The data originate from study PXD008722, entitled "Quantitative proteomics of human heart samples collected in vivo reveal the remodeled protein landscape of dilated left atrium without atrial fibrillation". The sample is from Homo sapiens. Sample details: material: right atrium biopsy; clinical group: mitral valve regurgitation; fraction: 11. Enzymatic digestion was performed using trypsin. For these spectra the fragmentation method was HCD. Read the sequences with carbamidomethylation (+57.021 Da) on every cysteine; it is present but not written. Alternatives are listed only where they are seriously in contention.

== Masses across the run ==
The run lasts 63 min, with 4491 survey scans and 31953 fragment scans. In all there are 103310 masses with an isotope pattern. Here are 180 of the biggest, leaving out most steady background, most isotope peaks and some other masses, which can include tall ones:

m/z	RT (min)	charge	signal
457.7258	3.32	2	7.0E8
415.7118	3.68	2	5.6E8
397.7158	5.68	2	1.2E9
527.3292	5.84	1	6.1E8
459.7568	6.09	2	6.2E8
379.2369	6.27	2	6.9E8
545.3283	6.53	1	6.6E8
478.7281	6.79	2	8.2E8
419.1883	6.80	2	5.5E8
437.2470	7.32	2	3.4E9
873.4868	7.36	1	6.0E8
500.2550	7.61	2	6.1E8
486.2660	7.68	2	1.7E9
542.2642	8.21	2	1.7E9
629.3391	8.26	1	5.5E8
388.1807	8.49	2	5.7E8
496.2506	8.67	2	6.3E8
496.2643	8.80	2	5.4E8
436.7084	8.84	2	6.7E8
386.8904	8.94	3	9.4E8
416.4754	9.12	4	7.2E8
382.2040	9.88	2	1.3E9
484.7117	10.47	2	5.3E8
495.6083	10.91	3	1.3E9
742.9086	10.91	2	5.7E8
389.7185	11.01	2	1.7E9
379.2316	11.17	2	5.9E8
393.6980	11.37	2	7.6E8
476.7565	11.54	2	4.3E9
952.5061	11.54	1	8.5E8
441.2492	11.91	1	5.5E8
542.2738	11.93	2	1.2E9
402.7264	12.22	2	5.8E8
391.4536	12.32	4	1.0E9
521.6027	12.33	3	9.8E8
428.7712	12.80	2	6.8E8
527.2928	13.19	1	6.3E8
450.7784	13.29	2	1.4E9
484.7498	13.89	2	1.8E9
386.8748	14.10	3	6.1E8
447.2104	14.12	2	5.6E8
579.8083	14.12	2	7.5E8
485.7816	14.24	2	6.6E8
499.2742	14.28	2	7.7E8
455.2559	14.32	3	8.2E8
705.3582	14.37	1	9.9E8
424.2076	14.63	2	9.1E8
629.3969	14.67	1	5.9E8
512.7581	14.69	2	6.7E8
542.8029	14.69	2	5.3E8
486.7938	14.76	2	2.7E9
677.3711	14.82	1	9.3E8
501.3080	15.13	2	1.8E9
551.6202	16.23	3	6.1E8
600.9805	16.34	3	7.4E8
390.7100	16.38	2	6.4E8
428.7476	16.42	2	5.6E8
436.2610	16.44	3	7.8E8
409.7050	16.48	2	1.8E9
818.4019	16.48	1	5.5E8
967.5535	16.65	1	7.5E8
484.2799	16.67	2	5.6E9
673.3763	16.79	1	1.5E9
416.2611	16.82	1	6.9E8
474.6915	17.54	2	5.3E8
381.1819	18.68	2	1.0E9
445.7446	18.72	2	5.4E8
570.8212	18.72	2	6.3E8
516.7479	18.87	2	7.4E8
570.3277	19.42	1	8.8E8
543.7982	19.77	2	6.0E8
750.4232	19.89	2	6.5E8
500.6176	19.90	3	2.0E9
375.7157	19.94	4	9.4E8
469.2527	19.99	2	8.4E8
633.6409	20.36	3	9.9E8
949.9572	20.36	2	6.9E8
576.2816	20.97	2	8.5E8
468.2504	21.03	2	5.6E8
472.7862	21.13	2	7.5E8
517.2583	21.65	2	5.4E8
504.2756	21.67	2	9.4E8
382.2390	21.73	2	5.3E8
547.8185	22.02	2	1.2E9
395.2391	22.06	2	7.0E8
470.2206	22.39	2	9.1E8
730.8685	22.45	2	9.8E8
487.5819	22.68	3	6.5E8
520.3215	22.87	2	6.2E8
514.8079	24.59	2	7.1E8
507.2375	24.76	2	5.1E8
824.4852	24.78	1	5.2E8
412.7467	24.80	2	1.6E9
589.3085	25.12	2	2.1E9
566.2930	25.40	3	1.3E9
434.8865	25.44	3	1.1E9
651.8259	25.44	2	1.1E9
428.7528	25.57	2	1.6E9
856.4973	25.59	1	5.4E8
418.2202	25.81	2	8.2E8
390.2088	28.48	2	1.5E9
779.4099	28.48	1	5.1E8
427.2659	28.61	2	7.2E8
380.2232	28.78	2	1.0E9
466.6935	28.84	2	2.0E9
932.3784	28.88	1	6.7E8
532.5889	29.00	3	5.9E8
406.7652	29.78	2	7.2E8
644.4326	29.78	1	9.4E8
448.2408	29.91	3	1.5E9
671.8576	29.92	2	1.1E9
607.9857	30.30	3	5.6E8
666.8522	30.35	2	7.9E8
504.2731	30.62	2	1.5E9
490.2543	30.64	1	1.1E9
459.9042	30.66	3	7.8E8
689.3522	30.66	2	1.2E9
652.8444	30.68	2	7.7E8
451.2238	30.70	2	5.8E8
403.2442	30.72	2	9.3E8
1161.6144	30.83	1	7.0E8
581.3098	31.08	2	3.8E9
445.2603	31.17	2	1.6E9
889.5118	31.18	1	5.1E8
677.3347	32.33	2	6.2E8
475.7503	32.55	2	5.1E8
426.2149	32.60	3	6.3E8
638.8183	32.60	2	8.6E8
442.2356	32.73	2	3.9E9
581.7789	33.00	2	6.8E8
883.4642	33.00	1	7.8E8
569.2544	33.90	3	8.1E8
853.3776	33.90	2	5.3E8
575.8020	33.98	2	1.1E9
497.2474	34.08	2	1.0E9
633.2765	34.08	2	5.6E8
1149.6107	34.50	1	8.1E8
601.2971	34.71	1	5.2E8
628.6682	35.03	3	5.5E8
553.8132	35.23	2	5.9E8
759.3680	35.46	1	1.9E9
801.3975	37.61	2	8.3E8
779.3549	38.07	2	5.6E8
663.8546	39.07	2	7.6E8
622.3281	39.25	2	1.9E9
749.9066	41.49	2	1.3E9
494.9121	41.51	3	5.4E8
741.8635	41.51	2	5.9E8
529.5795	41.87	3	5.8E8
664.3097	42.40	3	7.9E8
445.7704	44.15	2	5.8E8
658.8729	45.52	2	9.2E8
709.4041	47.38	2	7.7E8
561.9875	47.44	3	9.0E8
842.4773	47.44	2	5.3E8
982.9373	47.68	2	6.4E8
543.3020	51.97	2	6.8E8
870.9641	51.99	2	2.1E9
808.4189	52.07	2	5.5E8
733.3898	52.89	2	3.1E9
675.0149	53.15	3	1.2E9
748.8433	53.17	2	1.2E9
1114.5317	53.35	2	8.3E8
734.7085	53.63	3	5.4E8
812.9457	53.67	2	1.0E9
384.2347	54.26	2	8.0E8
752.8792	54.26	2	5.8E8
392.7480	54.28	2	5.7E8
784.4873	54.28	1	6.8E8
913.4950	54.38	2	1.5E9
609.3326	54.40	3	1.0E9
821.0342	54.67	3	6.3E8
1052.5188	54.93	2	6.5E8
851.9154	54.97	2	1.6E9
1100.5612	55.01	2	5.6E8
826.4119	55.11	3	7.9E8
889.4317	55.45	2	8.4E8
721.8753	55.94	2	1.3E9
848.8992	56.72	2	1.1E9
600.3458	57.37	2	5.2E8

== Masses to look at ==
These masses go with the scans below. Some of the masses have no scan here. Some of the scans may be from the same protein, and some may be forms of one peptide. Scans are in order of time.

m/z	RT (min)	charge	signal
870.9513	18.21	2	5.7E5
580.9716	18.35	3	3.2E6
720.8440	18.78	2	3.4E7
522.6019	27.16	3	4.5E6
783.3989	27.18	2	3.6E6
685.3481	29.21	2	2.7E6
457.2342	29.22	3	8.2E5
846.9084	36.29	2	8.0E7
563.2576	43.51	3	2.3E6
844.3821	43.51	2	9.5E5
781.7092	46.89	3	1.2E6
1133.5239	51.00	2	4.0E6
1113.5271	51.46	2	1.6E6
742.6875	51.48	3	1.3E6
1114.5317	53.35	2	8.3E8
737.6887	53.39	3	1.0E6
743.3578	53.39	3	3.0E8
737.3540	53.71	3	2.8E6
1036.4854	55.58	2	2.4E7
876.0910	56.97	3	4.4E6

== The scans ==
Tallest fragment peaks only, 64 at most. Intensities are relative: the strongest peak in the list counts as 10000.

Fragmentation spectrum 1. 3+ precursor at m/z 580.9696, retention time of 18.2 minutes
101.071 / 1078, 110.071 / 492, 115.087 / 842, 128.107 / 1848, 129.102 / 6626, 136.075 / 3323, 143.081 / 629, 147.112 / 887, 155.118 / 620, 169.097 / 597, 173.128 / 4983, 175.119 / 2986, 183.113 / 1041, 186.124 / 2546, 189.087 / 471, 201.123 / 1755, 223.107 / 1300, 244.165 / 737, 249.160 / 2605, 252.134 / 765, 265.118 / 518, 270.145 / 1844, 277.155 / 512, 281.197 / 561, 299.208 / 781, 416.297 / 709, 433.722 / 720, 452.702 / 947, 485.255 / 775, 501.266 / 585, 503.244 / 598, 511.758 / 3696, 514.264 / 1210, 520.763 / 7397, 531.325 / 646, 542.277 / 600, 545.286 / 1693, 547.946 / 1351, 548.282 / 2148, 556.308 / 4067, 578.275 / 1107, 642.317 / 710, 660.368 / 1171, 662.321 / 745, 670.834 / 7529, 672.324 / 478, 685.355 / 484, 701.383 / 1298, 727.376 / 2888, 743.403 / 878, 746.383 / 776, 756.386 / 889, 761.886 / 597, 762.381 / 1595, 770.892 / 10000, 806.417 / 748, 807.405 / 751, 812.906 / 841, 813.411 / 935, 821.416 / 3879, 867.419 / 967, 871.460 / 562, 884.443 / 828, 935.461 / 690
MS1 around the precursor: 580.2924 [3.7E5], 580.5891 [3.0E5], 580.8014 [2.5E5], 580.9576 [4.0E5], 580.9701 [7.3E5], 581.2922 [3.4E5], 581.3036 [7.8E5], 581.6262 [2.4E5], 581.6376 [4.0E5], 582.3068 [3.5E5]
Fragment matches: H immonium at 110.071, a2 at 173.128, y1 at 175.119, b2-H2O at 183.113, int GK at 186.124, int TS at 189.087, b2 at 201.123, b3-H2O at 270.145, int LGK at 299.208, y11+++ at 485.255, b9-H2O++ at 511.758, y12+++ at 514.264, b9++ at 520.763, y4 at 545.286, y13+++ at 547.946, y13+++ isotope at 548.282, y8++ at 578.275, y9++ at 642.317, y10-NH3++ at 662.321, y10++ at 670.834, b7 at 701.383, y11++ at 727.376, y12-H2O++ at 761.886, y12-NH3++ at 762.381, y12++ at 770.892, y13-NH3++ at 812.906, y13-NH3++ isotope at 813.411, y13++ at 821.416
Best match: VTSLGKDW(+15.99)HRPCLR [0.70]
From: Cysteine-rich protein 2 (CRIP2, P52943), if the peptide is right

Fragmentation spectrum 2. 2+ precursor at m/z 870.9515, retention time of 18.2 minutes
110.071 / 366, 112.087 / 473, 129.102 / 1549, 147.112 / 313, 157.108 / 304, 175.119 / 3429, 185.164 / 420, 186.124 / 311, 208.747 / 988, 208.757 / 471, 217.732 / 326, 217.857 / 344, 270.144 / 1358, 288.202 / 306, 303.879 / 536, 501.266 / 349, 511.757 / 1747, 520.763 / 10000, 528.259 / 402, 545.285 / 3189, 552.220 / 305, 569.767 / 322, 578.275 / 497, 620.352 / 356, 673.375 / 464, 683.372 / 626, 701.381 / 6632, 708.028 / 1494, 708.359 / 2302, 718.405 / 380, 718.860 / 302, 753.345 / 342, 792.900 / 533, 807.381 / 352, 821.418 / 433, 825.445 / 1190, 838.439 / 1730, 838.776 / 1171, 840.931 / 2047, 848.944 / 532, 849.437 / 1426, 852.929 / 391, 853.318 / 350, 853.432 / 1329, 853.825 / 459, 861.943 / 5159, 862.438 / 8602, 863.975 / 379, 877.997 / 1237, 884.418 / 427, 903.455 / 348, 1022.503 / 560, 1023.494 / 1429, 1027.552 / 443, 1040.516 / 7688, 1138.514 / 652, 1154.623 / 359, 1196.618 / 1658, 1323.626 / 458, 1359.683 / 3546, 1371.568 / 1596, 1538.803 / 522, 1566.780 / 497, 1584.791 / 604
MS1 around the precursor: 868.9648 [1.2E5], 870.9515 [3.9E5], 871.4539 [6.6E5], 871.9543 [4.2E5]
Fragment matches: H immonium at 110.071, R-NH3 immonium at 112.087, y1-H2O at 157.108, y1 at 175.119, int GK at 186.124, b3-H2O at 270.144, y2 at 288.202, b9-H2O++ at 511.757, b9++ at 520.763, y4-NH3 at 528.259, y4 at 545.285, y8-NH3++ at 569.767, y8++ at 578.275, b7-H2O at 683.372, b7 at 701.381, y11-NH3++ at 718.860, y13++ at 821.418, y6 at 838.439, p-H2O++ at 861.943, p-NH3++ at 862.438, b8 at 903.455, b9-H2O at 1022.503, b9-NH3 at 1023.494, b9 at 1040.516, y8-NH3 at 1138.514, b10 at 1196.618, y10-NH3 at 1323.626, b13 at 1566.780
Best match: VTSLGKDW(+15.99)HRPCLR [0.75]
From: Cysteine-rich protein 2 (CRIP2, P52943), if the peptide is right

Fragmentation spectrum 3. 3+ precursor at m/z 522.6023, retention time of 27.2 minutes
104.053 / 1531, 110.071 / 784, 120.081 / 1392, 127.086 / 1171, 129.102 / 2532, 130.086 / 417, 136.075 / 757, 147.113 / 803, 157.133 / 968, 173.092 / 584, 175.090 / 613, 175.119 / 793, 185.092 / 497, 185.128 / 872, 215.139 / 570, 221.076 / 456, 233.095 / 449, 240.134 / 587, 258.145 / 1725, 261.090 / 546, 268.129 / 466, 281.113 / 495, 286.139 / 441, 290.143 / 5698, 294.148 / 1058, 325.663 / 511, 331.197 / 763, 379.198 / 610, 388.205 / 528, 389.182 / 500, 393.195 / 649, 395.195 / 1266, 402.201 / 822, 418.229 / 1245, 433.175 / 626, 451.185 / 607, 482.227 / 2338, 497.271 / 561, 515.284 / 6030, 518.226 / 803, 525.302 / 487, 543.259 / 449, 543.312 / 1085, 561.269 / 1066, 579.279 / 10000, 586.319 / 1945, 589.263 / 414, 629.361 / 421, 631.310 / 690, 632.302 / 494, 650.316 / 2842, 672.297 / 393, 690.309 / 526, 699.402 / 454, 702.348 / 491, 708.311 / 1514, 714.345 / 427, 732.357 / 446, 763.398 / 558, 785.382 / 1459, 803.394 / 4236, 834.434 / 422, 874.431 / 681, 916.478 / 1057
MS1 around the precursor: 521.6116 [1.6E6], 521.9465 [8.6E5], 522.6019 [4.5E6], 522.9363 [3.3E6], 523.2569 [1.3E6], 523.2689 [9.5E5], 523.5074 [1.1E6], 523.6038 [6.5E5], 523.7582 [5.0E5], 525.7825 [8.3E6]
Fragment matches: M immonium at 104.053, y1-H2O at 129.102, y1-NH3 at 130.086, y1 at 147.113, int AL-CO at 157.133, int TA at 173.092, int PS at 185.092, int AL at 185.128, int IT at 215.139, a2 at 233.095, y5-CH4SO++ at 258.145, b2 at 261.090, int PST-H2O at 268.129, int PST at 286.139, y5++ at 290.143, y2 at 294.148, y6++ at 325.663, y3-CH4SO at 331.197, b3 at 389.182, b7-H2O++ at 393.195, y3 at 395.195, b7++ at 402.201, y4-CH4SO at 418.229, int PSTM(+15.99) at 433.175, y4 at 482.227, y5-CH4SO at 515.284, b4 at 518.226, y5-H2O at 561.269, y5 at 579.279, y6-CH4SO at 586.319, b5 at 631.310, y6-H2O at 632.302, y6 at 650.316, y7-CH4SO at 699.402, b6-H2O at 714.345, b6 at 732.357, y7 at 763.398, b7-H2O at 785.382, b7 at 803.394, y8 at 834.434, b8 at 916.478
Best match: MQ(+0.98)KEITALAPSTM(+15.99)K [0.98]
From: Actin, alpha cardiac muscle 1 (ACTC1, P68032) (or a close relative)

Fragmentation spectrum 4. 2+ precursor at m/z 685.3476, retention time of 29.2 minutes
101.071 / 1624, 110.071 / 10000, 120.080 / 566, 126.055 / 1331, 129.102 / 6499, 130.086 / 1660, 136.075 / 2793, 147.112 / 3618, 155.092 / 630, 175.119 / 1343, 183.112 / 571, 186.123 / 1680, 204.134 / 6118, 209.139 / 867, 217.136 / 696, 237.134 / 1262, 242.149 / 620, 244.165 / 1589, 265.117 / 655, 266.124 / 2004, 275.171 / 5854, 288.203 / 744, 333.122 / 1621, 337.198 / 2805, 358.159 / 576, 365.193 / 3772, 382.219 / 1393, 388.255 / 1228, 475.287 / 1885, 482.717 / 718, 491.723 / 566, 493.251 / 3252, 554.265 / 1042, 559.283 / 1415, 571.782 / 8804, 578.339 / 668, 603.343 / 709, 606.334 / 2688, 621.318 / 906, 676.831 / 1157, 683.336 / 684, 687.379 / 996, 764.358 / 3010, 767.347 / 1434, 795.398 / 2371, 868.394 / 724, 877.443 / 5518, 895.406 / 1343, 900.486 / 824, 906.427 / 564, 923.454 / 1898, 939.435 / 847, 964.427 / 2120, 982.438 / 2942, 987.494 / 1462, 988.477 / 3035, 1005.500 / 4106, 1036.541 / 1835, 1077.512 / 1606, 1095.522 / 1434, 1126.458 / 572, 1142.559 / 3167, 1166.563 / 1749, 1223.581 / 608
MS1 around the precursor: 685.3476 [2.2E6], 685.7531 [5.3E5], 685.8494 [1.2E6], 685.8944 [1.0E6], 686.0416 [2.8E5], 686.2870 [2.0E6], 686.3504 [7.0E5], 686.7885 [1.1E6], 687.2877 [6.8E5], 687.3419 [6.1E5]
Fragment matches: a2 at 101.071, H immonium at 110.071, y1-H2O at 129.102, y1-NH3 at 130.086, y1 at 147.112, y2-H2O at 186.123, y2 at 204.134, int VH-CO at 209.139, int VH at 237.134, int QL at 242.149, int HQ at 266.124, y3 at 275.171, a4 at 337.198, b4 at 365.193, y4 at 388.255, y5 at 475.287, b9-H2O++ at 482.717, b9++ at 491.723, b5 at 493.251, y10++ at 571.782, a6 at 578.339, b6 at 606.334, y11++ at 621.318, p-NH3++ at 676.831, y7 at 764.358, y8 at 877.443, b8 at 895.406, b9-H2O at 964.427, b9 at 982.438, y9-H2O at 987.494, y9-NH3 at 988.477, y9 at 1005.500, b10-H2O at 1077.512, b10 at 1095.522, y10 at 1142.559, b11 at 1166.563, b12 at 1223.581
Best match: GAVHQLCQ(+0.98)SLAGK [0.99]
From: Dihydropteridine reductase (QDPR, P09417)

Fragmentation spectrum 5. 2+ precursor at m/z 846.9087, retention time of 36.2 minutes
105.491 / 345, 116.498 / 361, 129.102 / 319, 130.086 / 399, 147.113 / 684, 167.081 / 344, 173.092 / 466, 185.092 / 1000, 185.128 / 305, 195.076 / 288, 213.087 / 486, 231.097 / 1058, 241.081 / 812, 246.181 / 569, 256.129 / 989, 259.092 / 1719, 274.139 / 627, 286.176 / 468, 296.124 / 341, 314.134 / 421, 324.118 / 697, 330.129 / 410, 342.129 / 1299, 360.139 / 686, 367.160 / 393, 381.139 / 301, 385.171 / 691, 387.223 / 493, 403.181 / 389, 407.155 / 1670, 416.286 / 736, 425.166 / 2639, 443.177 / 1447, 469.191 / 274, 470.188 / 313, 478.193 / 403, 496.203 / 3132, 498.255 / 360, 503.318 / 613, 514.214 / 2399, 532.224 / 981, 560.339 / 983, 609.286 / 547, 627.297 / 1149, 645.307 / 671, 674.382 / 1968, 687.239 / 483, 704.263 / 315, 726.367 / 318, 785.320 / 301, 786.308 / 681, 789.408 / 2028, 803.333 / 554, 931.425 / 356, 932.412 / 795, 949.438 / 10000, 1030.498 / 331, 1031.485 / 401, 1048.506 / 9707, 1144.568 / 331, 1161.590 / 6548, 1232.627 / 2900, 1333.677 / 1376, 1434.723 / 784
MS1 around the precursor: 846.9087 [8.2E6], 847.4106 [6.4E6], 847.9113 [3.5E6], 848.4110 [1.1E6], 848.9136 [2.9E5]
Fragment matches: y1-H2O at 129.102, y1-NH3 at 130.086, y1 at 147.113, int TA at 173.092, int AL at 185.128, a2 at 231.097, b2-H2O at 241.081, y2 at 246.181, int TTA-H2O at 256.129, b2 at 259.092, int TTA at 274.139, int TAL at 286.176, b3-H2O at 342.129, b3 at 360.139, int TTAL at 387.223, int ETTA at 403.181, y4 at 416.286, b4-H2O at 443.177, y5 at 503.318, b5-H2O at 514.214, b5 at 532.224, y6 at 560.339, b6-H2O at 627.297, b6 at 645.307, y7 at 674.382, b7-H2O at 726.367, y8 at 789.408, y9-H2O at 931.425, y9-NH3 at 932.412, y9 at 949.438, y10-H2O at 1030.498, y10-NH3 at 1031.485, y10 at 1048.506, y11-NH3 at 1144.568, y11 at 1161.590, y12 at 1232.627, y13 at 1333.677, y14 at 1434.723
Best match: EETTALVCDNGSGLVK [0.99]
From: Actin, alpha cardiac muscle 1 (ACTC1, P68032)

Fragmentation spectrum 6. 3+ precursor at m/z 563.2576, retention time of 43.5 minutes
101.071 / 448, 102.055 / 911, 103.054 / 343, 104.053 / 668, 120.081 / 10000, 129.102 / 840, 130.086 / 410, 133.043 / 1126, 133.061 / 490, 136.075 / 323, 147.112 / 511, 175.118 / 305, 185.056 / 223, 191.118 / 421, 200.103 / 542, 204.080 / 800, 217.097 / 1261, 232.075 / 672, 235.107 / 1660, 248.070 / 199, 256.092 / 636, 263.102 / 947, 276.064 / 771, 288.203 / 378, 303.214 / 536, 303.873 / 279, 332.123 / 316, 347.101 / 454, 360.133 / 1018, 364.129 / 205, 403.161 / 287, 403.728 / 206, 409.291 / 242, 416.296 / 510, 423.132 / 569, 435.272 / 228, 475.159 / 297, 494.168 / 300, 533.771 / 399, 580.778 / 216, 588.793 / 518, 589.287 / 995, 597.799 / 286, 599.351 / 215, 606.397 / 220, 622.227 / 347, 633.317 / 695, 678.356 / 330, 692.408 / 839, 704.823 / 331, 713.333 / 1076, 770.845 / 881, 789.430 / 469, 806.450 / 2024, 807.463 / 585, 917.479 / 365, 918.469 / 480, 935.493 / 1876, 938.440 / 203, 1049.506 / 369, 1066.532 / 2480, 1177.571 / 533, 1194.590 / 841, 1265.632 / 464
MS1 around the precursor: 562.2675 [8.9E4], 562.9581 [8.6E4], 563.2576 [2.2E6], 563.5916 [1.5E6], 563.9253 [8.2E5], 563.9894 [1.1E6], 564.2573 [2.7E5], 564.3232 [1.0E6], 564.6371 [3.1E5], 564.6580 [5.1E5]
Fragment matches: Q immonium at 101.071, E immonium at 102.055, M immonium at 104.053, F immonium at 120.081, y1-H2O at 129.102, y1-NH3 at 130.086, C(cam) immonium at 133.043, y1 at 147.112, int AQ at 200.103, int CA-CO at 204.080, int CA at 232.075, a2 at 235.107, int DC-CO at 248.070, b2 at 263.102, int DC at 276.064, y2 at 303.214, int DCA at 347.101, int CAQ at 360.133, y6++ at 403.728, y3 at 416.296, b3 at 423.132, int DCAQ at 475.159, b4 at 494.168, y8++ at 533.771, y9-H2O++ at 588.793, y9-NH3++ at 589.287, y9++ at 597.799, b5 at 622.227, y10++ at 633.317, y5 at 692.408, y11-NH3++ at 704.823, y11++ at 713.333, y12++ at 770.845, y6-NH3 at 789.430, y6 at 806.450, y7-H2O at 917.479, y7-NH3 at 918.469, y7 at 935.493, y8-NH3 at 1049.506, y8 at 1066.532, y9-NH3 at 1177.571, y9 at 1194.590, y10 at 1265.632
Best match: FDCAQMENEFLRK [0.99]
From: Unconventional myosin-XVIIIb (MYO18B, Q8IUG5)

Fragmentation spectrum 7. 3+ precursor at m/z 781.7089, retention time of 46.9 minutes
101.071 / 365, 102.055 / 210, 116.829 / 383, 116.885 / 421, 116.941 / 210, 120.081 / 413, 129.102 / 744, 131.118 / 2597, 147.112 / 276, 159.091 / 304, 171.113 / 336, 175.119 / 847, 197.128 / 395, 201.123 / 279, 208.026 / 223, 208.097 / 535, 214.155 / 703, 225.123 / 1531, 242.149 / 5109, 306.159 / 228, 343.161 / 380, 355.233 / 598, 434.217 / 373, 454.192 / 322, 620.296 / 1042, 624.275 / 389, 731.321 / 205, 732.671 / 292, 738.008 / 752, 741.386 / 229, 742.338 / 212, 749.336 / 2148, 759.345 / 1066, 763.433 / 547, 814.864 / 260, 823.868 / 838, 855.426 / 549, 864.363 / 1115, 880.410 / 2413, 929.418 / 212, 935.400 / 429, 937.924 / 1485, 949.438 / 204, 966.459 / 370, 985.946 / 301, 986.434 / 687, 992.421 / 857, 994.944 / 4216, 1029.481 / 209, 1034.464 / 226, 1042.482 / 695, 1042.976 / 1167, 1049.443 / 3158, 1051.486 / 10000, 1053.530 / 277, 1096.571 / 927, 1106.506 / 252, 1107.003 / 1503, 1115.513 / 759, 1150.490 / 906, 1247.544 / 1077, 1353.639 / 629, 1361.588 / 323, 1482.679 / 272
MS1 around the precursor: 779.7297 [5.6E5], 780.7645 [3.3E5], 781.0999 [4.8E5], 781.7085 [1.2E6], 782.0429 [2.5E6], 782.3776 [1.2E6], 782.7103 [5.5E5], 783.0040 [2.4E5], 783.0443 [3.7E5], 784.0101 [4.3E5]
Fragment matches: Q immonium at 101.071, E immonium at 102.055, W immonium at 159.091, y1 at 175.119, a2 at 214.155, b2-NH3 at 225.123, b2 at 242.149, y2 at 306.159, int LND at 343.161, b3 at 355.233, y3 at 434.217, y4 at 620.296, y11++ at 624.275, y5-H2O at 731.321, y5 at 749.336, y13++ at 759.345, y14-H2O++ at 814.864, y14++ at 823.868, y6 at 864.363, y15++ at 880.410, y16-NH3++ at 929.418, y7 at 935.400, y16++ at 937.924, y17-H2O++ at 985.946, y17-NH3++ at 986.434, y8 at 992.421, y17++ at 994.944, y18-H2O++ at 1042.482, y18-NH3++ at 1042.976, y9 at 1049.443, y18++ at 1051.486, b9 at 1096.571, y19-H2O++ at 1106.506, y19-NH3++ at 1107.003, y19++ at 1115.513, y10 at 1150.490, y11 at 1247.544, y12 at 1361.588
Best match: IQLNDLERNPTGGADEWQMR [0.99]
From: Unconventional myosin-XVIIIb (MYO18B, Q8IUG5)

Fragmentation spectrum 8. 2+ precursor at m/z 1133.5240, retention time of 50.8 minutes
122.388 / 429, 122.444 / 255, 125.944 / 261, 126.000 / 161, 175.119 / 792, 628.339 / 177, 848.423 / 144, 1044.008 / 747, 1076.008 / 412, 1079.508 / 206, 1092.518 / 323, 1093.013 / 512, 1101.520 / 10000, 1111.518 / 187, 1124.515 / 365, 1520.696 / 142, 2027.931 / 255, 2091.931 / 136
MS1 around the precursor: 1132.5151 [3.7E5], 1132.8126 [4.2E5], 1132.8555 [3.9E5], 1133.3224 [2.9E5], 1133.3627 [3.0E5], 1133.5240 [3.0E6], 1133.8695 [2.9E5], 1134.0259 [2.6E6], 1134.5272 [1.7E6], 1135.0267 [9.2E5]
Fragment matches: y1 at 175.119, y6 at 628.339, p-CH4SO++ at 1101.520, p-H2O++ at 1124.515, b20-CH4SO at 2027.931, b20 at 2091.931
Best match: DLYANNVLSGGTTM(+15.99)YPGIADR with a sodium ion in place of a proton (+21.982 Da); the site is not settled [0.40]
From: Actin, alpha cardiac muscle 1 (ACTC1, P68032) (or a close relative), if the peptide is right

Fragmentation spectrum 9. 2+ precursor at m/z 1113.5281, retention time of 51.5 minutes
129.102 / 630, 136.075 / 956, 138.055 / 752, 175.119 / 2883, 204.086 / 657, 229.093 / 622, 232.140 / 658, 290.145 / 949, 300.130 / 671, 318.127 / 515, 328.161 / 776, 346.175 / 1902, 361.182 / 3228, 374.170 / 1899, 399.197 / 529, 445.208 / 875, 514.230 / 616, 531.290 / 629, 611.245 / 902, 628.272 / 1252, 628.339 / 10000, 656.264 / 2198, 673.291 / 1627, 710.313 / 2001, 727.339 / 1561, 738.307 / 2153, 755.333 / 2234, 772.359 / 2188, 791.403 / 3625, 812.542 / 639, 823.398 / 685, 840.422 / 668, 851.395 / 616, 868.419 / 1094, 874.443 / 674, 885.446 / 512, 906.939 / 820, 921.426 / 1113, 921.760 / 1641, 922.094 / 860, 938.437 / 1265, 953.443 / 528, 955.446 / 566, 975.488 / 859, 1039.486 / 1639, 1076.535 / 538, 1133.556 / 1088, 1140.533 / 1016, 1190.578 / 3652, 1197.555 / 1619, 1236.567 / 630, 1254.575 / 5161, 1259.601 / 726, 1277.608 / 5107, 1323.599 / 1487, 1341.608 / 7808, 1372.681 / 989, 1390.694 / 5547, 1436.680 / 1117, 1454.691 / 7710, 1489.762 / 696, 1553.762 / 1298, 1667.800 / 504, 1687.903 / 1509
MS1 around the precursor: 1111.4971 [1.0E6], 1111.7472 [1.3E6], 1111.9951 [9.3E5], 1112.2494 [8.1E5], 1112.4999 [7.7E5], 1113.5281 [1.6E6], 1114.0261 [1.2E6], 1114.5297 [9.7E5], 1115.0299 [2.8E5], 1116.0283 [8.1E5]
Fragment matches: Y immonium at 136.075, y1 at 175.119, int NN at 229.093, y2 at 290.145, int ANN at 300.130, int NNV at 328.161, a3 at 346.175, y3 at 361.182, b3 at 374.170, int ANNV at 399.197, b4 at 445.208, y5 at 531.290, y6 at 628.339, b6-NH3 at 656.264, b6 at 673.291, b7-NH3 at 755.333, b7 at 772.359, y7 at 791.403, b8-NH3 at 868.419, y8-CH4SO at 874.443, b8 at 885.446, y8 at 938.437, b9-NH3 at 955.446, y9-CH4SO at 975.488, y9 at 1039.486, y10-CH4SO at 1076.535, y11-CH4SO at 1133.556, y10 at 1140.533, y12-CH4SO at 1190.578, y11 at 1197.555, y12-H2O at 1236.567, y12 at 1254.575, y13-CH4SO at 1277.608, y13-H2O at 1323.599, y13 at 1341.608, y14-CH4SO at 1390.694, y14-H2O at 1436.680, y14 at 1454.691, y15-CH4SO at 1489.762, y15 at 1553.762, y16 at 1667.800
Best match: D(-18.01)LYANNVLSGGTTM(+15.99)YPGIADR [0.85]
From: Actin, alpha cardiac muscle 1 (ACTC1, P68032) (or a close relative)

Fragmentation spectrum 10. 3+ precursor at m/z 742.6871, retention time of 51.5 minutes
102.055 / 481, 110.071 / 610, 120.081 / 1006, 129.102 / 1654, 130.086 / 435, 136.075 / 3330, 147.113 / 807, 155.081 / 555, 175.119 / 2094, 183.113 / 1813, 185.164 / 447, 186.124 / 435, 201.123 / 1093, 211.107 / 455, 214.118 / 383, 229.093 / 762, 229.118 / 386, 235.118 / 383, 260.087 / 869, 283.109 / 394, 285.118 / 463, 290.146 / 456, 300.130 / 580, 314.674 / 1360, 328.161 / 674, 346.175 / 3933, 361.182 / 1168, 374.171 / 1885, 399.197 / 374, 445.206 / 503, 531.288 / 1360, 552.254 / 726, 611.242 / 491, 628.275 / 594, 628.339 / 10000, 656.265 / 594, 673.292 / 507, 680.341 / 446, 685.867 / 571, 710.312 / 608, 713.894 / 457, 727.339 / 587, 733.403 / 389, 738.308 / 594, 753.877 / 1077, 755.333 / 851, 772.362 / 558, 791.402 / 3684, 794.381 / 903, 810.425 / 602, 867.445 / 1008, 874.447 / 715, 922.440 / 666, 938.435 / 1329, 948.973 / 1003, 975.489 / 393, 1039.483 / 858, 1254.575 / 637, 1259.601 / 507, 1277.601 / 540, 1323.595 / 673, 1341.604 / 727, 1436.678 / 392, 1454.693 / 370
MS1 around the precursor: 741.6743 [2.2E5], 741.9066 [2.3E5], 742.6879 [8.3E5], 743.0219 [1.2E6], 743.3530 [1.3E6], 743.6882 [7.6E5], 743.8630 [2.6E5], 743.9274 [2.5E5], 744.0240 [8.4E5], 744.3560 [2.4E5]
The same neutral mass as scan 9, in a different charge state and at about the same time. Shared peaks include scan 9's y5, y6, y7, y8, y9, y12, y13 and y14.
Fragment matches: Y immonium at 136.075, int PG at 155.081, y1 at 175.119, a2 at 183.113, int NV-CO at 186.124, int LS at 201.123, b2 at 211.107, int NV at 214.118, int NN at 229.093, y2 at 290.146, int ANN at 300.130, y6++ at 314.674, int NNV at 328.161, a3 at 346.175, y3 at 361.182, b3 at 374.171, int ANNV at 399.197, b4 at 445.206, y5 at 531.288, y6 at 628.339, b6-NH3 at 656.265, b6 at 673.292, b7-NH3 at 755.333, b7 at 772.362, y7 at 791.402, y8 at 938.435, y9-CH4SO at 975.489, y9 at 1039.483, y12 at 1254.575, y13-CH4SO at 1277.601, y13-H2O at 1323.595, y13 at 1341.604, y14-H2O at 1436.678, y14 at 1454.693
Best match: D(-18.01)LYANNVLSGGTTM(+15.99)YPGIADR [0.85]
From: Actin, alpha cardiac muscle 1 (ACTC1, P68032) (or a close relative)

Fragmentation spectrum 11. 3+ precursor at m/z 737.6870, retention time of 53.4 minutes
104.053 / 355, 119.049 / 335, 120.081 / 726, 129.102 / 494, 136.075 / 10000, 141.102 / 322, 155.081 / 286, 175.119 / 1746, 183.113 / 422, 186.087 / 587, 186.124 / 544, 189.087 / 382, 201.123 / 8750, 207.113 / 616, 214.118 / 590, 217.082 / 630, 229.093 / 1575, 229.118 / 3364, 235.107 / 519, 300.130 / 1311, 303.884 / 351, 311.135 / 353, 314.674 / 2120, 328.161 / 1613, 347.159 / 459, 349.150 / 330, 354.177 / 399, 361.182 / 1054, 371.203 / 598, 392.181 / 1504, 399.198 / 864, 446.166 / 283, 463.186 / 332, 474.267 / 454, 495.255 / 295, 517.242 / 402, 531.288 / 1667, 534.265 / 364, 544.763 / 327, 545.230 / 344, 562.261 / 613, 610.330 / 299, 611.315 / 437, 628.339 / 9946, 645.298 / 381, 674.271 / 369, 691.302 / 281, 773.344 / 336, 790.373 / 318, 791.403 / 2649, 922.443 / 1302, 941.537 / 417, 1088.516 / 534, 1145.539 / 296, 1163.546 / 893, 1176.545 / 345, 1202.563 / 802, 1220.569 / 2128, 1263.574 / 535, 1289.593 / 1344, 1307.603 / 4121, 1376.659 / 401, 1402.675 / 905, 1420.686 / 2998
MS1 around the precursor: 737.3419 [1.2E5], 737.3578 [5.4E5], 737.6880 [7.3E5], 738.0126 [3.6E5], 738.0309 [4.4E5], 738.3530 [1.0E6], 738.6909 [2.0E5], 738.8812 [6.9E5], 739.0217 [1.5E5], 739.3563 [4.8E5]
Fragment matches: no ion series assigned
Best match: unidentified

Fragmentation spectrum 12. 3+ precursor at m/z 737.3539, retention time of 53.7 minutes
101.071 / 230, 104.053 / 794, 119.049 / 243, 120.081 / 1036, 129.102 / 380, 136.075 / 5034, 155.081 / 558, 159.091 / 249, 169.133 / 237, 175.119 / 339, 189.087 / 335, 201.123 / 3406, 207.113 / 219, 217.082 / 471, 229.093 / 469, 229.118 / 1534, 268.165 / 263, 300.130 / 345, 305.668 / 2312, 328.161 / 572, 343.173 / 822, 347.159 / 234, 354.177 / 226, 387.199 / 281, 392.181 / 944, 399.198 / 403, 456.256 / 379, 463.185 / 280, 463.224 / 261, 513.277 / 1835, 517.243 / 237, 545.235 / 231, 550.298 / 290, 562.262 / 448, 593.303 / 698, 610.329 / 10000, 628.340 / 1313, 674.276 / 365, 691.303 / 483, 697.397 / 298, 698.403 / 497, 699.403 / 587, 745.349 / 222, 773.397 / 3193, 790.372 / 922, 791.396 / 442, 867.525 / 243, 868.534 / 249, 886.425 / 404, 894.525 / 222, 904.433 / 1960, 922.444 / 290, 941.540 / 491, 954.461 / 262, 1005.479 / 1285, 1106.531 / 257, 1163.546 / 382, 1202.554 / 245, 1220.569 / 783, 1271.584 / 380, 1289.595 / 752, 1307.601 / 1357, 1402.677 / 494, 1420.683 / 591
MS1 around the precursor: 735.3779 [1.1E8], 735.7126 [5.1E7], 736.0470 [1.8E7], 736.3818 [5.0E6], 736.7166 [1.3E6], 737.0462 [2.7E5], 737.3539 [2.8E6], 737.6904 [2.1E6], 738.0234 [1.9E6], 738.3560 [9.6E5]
Fragment matches: no ion series assigned
Best match: no reliable match

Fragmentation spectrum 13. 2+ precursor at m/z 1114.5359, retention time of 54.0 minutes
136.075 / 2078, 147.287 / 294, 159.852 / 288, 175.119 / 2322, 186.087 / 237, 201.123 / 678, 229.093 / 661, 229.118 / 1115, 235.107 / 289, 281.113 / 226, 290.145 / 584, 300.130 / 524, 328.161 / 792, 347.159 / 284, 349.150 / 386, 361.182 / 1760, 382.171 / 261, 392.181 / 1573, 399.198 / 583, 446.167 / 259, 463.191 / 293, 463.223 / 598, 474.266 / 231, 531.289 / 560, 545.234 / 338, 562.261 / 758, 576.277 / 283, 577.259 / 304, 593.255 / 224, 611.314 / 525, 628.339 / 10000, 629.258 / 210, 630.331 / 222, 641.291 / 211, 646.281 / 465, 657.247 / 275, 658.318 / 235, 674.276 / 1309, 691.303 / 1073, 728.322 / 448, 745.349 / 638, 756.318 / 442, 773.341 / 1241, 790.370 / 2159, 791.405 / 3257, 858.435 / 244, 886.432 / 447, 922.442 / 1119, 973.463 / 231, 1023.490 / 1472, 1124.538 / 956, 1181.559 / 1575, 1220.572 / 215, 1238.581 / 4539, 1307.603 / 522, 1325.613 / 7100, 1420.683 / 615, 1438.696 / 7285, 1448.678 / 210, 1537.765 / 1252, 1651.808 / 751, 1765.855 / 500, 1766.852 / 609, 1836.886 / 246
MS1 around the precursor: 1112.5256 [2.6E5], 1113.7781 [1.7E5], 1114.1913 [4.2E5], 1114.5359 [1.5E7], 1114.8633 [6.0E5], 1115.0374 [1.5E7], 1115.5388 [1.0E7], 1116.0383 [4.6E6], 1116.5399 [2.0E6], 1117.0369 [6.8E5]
Against scan 9, this peptide measures about 2.02 Da heavier. Recurring here: scan 9's y1, y2, y3, y5, y6 and y7.
Fragment matches: Y immonium at 136.075, y1 at 175.119, int AN at 186.087, a2 at 201.123, int NN at 229.093, b2 at 229.118, int YA at 235.107, y2 at 290.145, int ANN at 300.130, int NNV at 328.161, int YAN at 349.150, y3 at 361.182, b3 at 392.181, int ANNV at 399.198, int YANN at 463.191, b4 at 463.223, y4 at 474.266, y5 at 531.289, b5 at 577.259, y6-NH3 at 611.314, y6 at 628.339, b6-NH3 at 674.276, b6 at 691.303, b7-NH3 at 773.341, b7 at 790.370, y7 at 791.405, b8-NH3 at 886.432, y8 at 922.442, b9-NH3 at 973.463, y9 at 1023.490, y10 at 1124.538, y11 at 1181.559, y12-H2O at 1220.572, y12 at 1238.581, y13-H2O at 1307.603, y13 at 1325.613, y14-H2O at 1420.683, y14 at 1438.696, y15 at 1537.765, y16 at 1651.808, y17 at 1765.855, y17 isotope at 1766.852, y18 at 1836.886
Best match: DLYANNVLSGGTTMYPGIADR [0.99]
From: Actin, alpha cardiac muscle 1 (ACTC1, P68032) (or a close relative)

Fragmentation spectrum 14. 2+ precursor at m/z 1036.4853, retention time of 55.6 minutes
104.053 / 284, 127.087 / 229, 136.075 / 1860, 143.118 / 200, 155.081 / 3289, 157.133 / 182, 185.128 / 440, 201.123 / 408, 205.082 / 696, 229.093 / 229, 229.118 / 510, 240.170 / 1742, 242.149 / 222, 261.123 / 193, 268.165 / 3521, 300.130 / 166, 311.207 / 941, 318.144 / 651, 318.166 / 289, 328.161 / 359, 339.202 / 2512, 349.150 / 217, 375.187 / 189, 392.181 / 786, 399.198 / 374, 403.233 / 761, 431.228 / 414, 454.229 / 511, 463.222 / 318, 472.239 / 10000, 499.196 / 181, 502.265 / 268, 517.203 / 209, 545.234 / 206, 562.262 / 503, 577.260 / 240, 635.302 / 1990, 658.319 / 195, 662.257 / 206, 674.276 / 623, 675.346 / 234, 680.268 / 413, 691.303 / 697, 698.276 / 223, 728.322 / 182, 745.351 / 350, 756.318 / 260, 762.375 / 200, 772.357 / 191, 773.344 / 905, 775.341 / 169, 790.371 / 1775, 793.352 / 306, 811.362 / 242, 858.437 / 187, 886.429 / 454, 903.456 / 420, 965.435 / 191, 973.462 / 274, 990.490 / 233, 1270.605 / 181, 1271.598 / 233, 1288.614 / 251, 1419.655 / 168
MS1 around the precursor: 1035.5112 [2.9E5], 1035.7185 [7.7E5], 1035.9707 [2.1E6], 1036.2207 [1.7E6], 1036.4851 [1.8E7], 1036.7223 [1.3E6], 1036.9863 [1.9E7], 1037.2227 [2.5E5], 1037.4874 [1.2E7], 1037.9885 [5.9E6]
Compared with scan 13, this peptide measures about 156.10 Da lighter. Shared peaks include that scan's b2, b3, b4, b5, b6 and b7. Moved by the same mass: that scan's y3 to 205.082 (y2 here), y4 to 318.166 (y3 here), y5 to 375.187 (y4 here), y6 to 472.239 (y5 here), y7 to 635.302 (y6 here).
Fragment matches: M immonium at 104.053, int PG-CO at 127.087, Y immonium at 136.075, int PG at 155.081, int IA-CO at 157.133, int IA at 185.128, a2 at 201.123, y2 at 205.082, int NN at 229.093, b2 at 229.118, int GIA at 242.149, int YP at 261.123, int PGI at 268.165, int ANN at 300.130, int YPG at 318.144, y3 at 318.166, int NNV at 328.161, int PGIA at 339.202, int YAN at 349.150, y4 at 375.187, b3 at 392.181, int ANNV at 399.198, int YPGI at 431.228, y5-H2O at 454.229, b4 at 463.222, y5 at 472.239, b5 at 577.260, y6 at 635.302, b6-NH3 at 674.276, b6 at 691.303, a7 at 762.375, b7-H2O at 772.357, b7-NH3 at 773.344, b7 at 790.371, b8-NH3 at 886.429, b8 at 903.456, b9-NH3 at 973.462, b9 at 990.490, b13-H2O at 1288.614, b14-H2O at 1419.655
Best match: DLYANNVLSGGTTMYPGIAD [0.99]
From: Actin, alpha cardiac muscle 1 (ACTC1, P68032) (or a close relative)

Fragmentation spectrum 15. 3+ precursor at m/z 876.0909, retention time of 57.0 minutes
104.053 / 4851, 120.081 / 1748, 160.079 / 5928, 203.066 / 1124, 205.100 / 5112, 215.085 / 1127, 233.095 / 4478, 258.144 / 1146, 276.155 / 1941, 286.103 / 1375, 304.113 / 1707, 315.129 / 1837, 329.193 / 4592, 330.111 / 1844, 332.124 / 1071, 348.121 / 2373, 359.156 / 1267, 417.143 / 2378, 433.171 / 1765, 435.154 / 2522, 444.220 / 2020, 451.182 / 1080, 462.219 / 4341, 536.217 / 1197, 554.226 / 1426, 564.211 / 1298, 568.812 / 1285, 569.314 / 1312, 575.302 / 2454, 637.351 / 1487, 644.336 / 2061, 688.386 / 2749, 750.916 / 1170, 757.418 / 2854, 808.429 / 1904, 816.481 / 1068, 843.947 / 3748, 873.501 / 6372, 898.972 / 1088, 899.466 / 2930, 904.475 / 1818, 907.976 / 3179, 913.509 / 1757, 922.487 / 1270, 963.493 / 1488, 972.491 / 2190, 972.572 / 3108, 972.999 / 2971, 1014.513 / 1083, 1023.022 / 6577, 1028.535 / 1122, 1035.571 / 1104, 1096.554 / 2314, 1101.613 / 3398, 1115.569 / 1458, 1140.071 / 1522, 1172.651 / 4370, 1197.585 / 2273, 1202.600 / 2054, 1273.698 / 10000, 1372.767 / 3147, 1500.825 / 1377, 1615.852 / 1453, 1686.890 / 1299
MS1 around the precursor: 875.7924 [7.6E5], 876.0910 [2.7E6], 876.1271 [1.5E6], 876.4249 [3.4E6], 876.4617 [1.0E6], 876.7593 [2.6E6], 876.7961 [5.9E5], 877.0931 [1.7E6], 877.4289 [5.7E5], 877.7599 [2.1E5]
Fragment matches: M immonium at 104.053, F immonium at 120.081, int DS at 203.066, a2 at 205.100, b2-H2O at 215.085, b2 at 233.095, y2-H2O at 258.144, y2 at 276.155, int TDS-H2O at 286.103, int TDS at 304.113, int QAD at 315.129, b3-H2O at 330.111, b3 at 348.121, int TEQ at 359.156, b4-H2O at 417.143, b4 at 435.154, int TDSF at 451.182, y4 at 462.219, b5-H2O at 564.211, y5 at 575.302, y12++ at 637.351, y6 at 688.386, y14++ at 750.916, y15++ at 808.429, y7 at 816.481, y16++ at 843.947, y8 at 873.501, y17-H2O++ at 898.972, y17-NH3++ at 899.466, y17++ at 907.976, y18-H2O++ at 963.493, y18++ at 972.491, y9 at 972.572, y18++ isotope at 972.999, y19-NH3++ at 1014.513, y19++ at 1023.022, y20++ at 1096.554, y10 at 1101.613, y21++ at 1140.071, y11 at 1172.651, y22++ at 1197.585, y12 at 1273.698, y13 at 1372.767, y14 at 1500.825, y15 at 1615.852, y16 at 1686.890
Best match: MTDSFTEQADQVTAEVGKLLGEEK [0.99]
From: Dihydropteridine reductase (QDPR, P09417)

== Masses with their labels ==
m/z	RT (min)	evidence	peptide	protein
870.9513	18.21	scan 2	VTSLGKDW(+15.99)HRPCLR (uncertain)	CRIP2, if the peptide is right
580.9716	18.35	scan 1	VTSLGKDW(+15.99)HRPCLR (uncertain)	CRIP2, if the peptide is right
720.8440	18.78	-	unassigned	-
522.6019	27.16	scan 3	MQ(+0.98)KEITALAPSTM(+15.99)K	ACTC1 (or a close relative)
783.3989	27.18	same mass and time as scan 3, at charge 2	MQ(+0.98)KEITALAPSTM(+15.99)K	ACTC1 (or a close relative)
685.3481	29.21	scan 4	GAVHQLCQ(+0.98)SLAGK	QDPR
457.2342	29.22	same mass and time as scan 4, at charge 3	GAVHQLCQ(+0.98)SLAGK	QDPR
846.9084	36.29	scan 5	EETTALVCDNGSGLVK	ACTC1
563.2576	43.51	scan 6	FDCAQMENEFLRK	MYO18B
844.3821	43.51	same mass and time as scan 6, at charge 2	FDCAQMENEFLRK	MYO18B
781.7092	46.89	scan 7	IQLNDLERNPTGGADEWQMR	MYO18B
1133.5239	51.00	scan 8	DLYANNVLSGGTTM(+15.99)YPGIADR and a sodium ion in place of a proton (+21.982 Da), position not fixed by the fragments (only a guess)	ACTC1 (or a close relative), if the peptide is right
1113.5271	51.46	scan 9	D(-18.01)LYANNVLSGGTTM(+15.99)YPGIADR	ACTC1 (or a close relative)
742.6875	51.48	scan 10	D(-18.01)LYANNVLSGGTTM(+15.99)YPGIADR	ACTC1 (or a close relative)
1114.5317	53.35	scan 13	DLYANNVLSGGTTMYPGIADR	ACTC1 (or a close relative)
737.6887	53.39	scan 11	unassigned	-
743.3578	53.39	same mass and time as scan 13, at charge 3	DLYANNVLSGGTTMYPGIADR	ACTC1 (or a close relative)
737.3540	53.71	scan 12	unassigned	-
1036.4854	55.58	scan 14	DLYANNVLSGGTTMYPGIAD	ACTC1 (or a close relative)
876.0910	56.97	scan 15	MTDSFTEQADQVTAEVGKLLGEEK	QDPR

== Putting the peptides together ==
- Scans 3, 5, 9, 10, 13 and 14: 4 peptides of Actin, alpha cardiac muscle 1 (ACTC1, P68032). These scans cover residues 5-20 and 294-328 of its 377 residues. 3 of the peptides could also come from a close relative. Scan 8 may belong here too.
- Scans 4 and 15: 2 peptides of Dihydropteridine reductase (QDPR, P09417). These scans cover residues 56-79 and 155-167 of its 244 residues.
- Scans 6 and 7: 2 peptides of Unconventional myosin-XVIIIb (MYO18B, Q8IUG5). These scans cover residues 1502-1534 of its 2567 residues.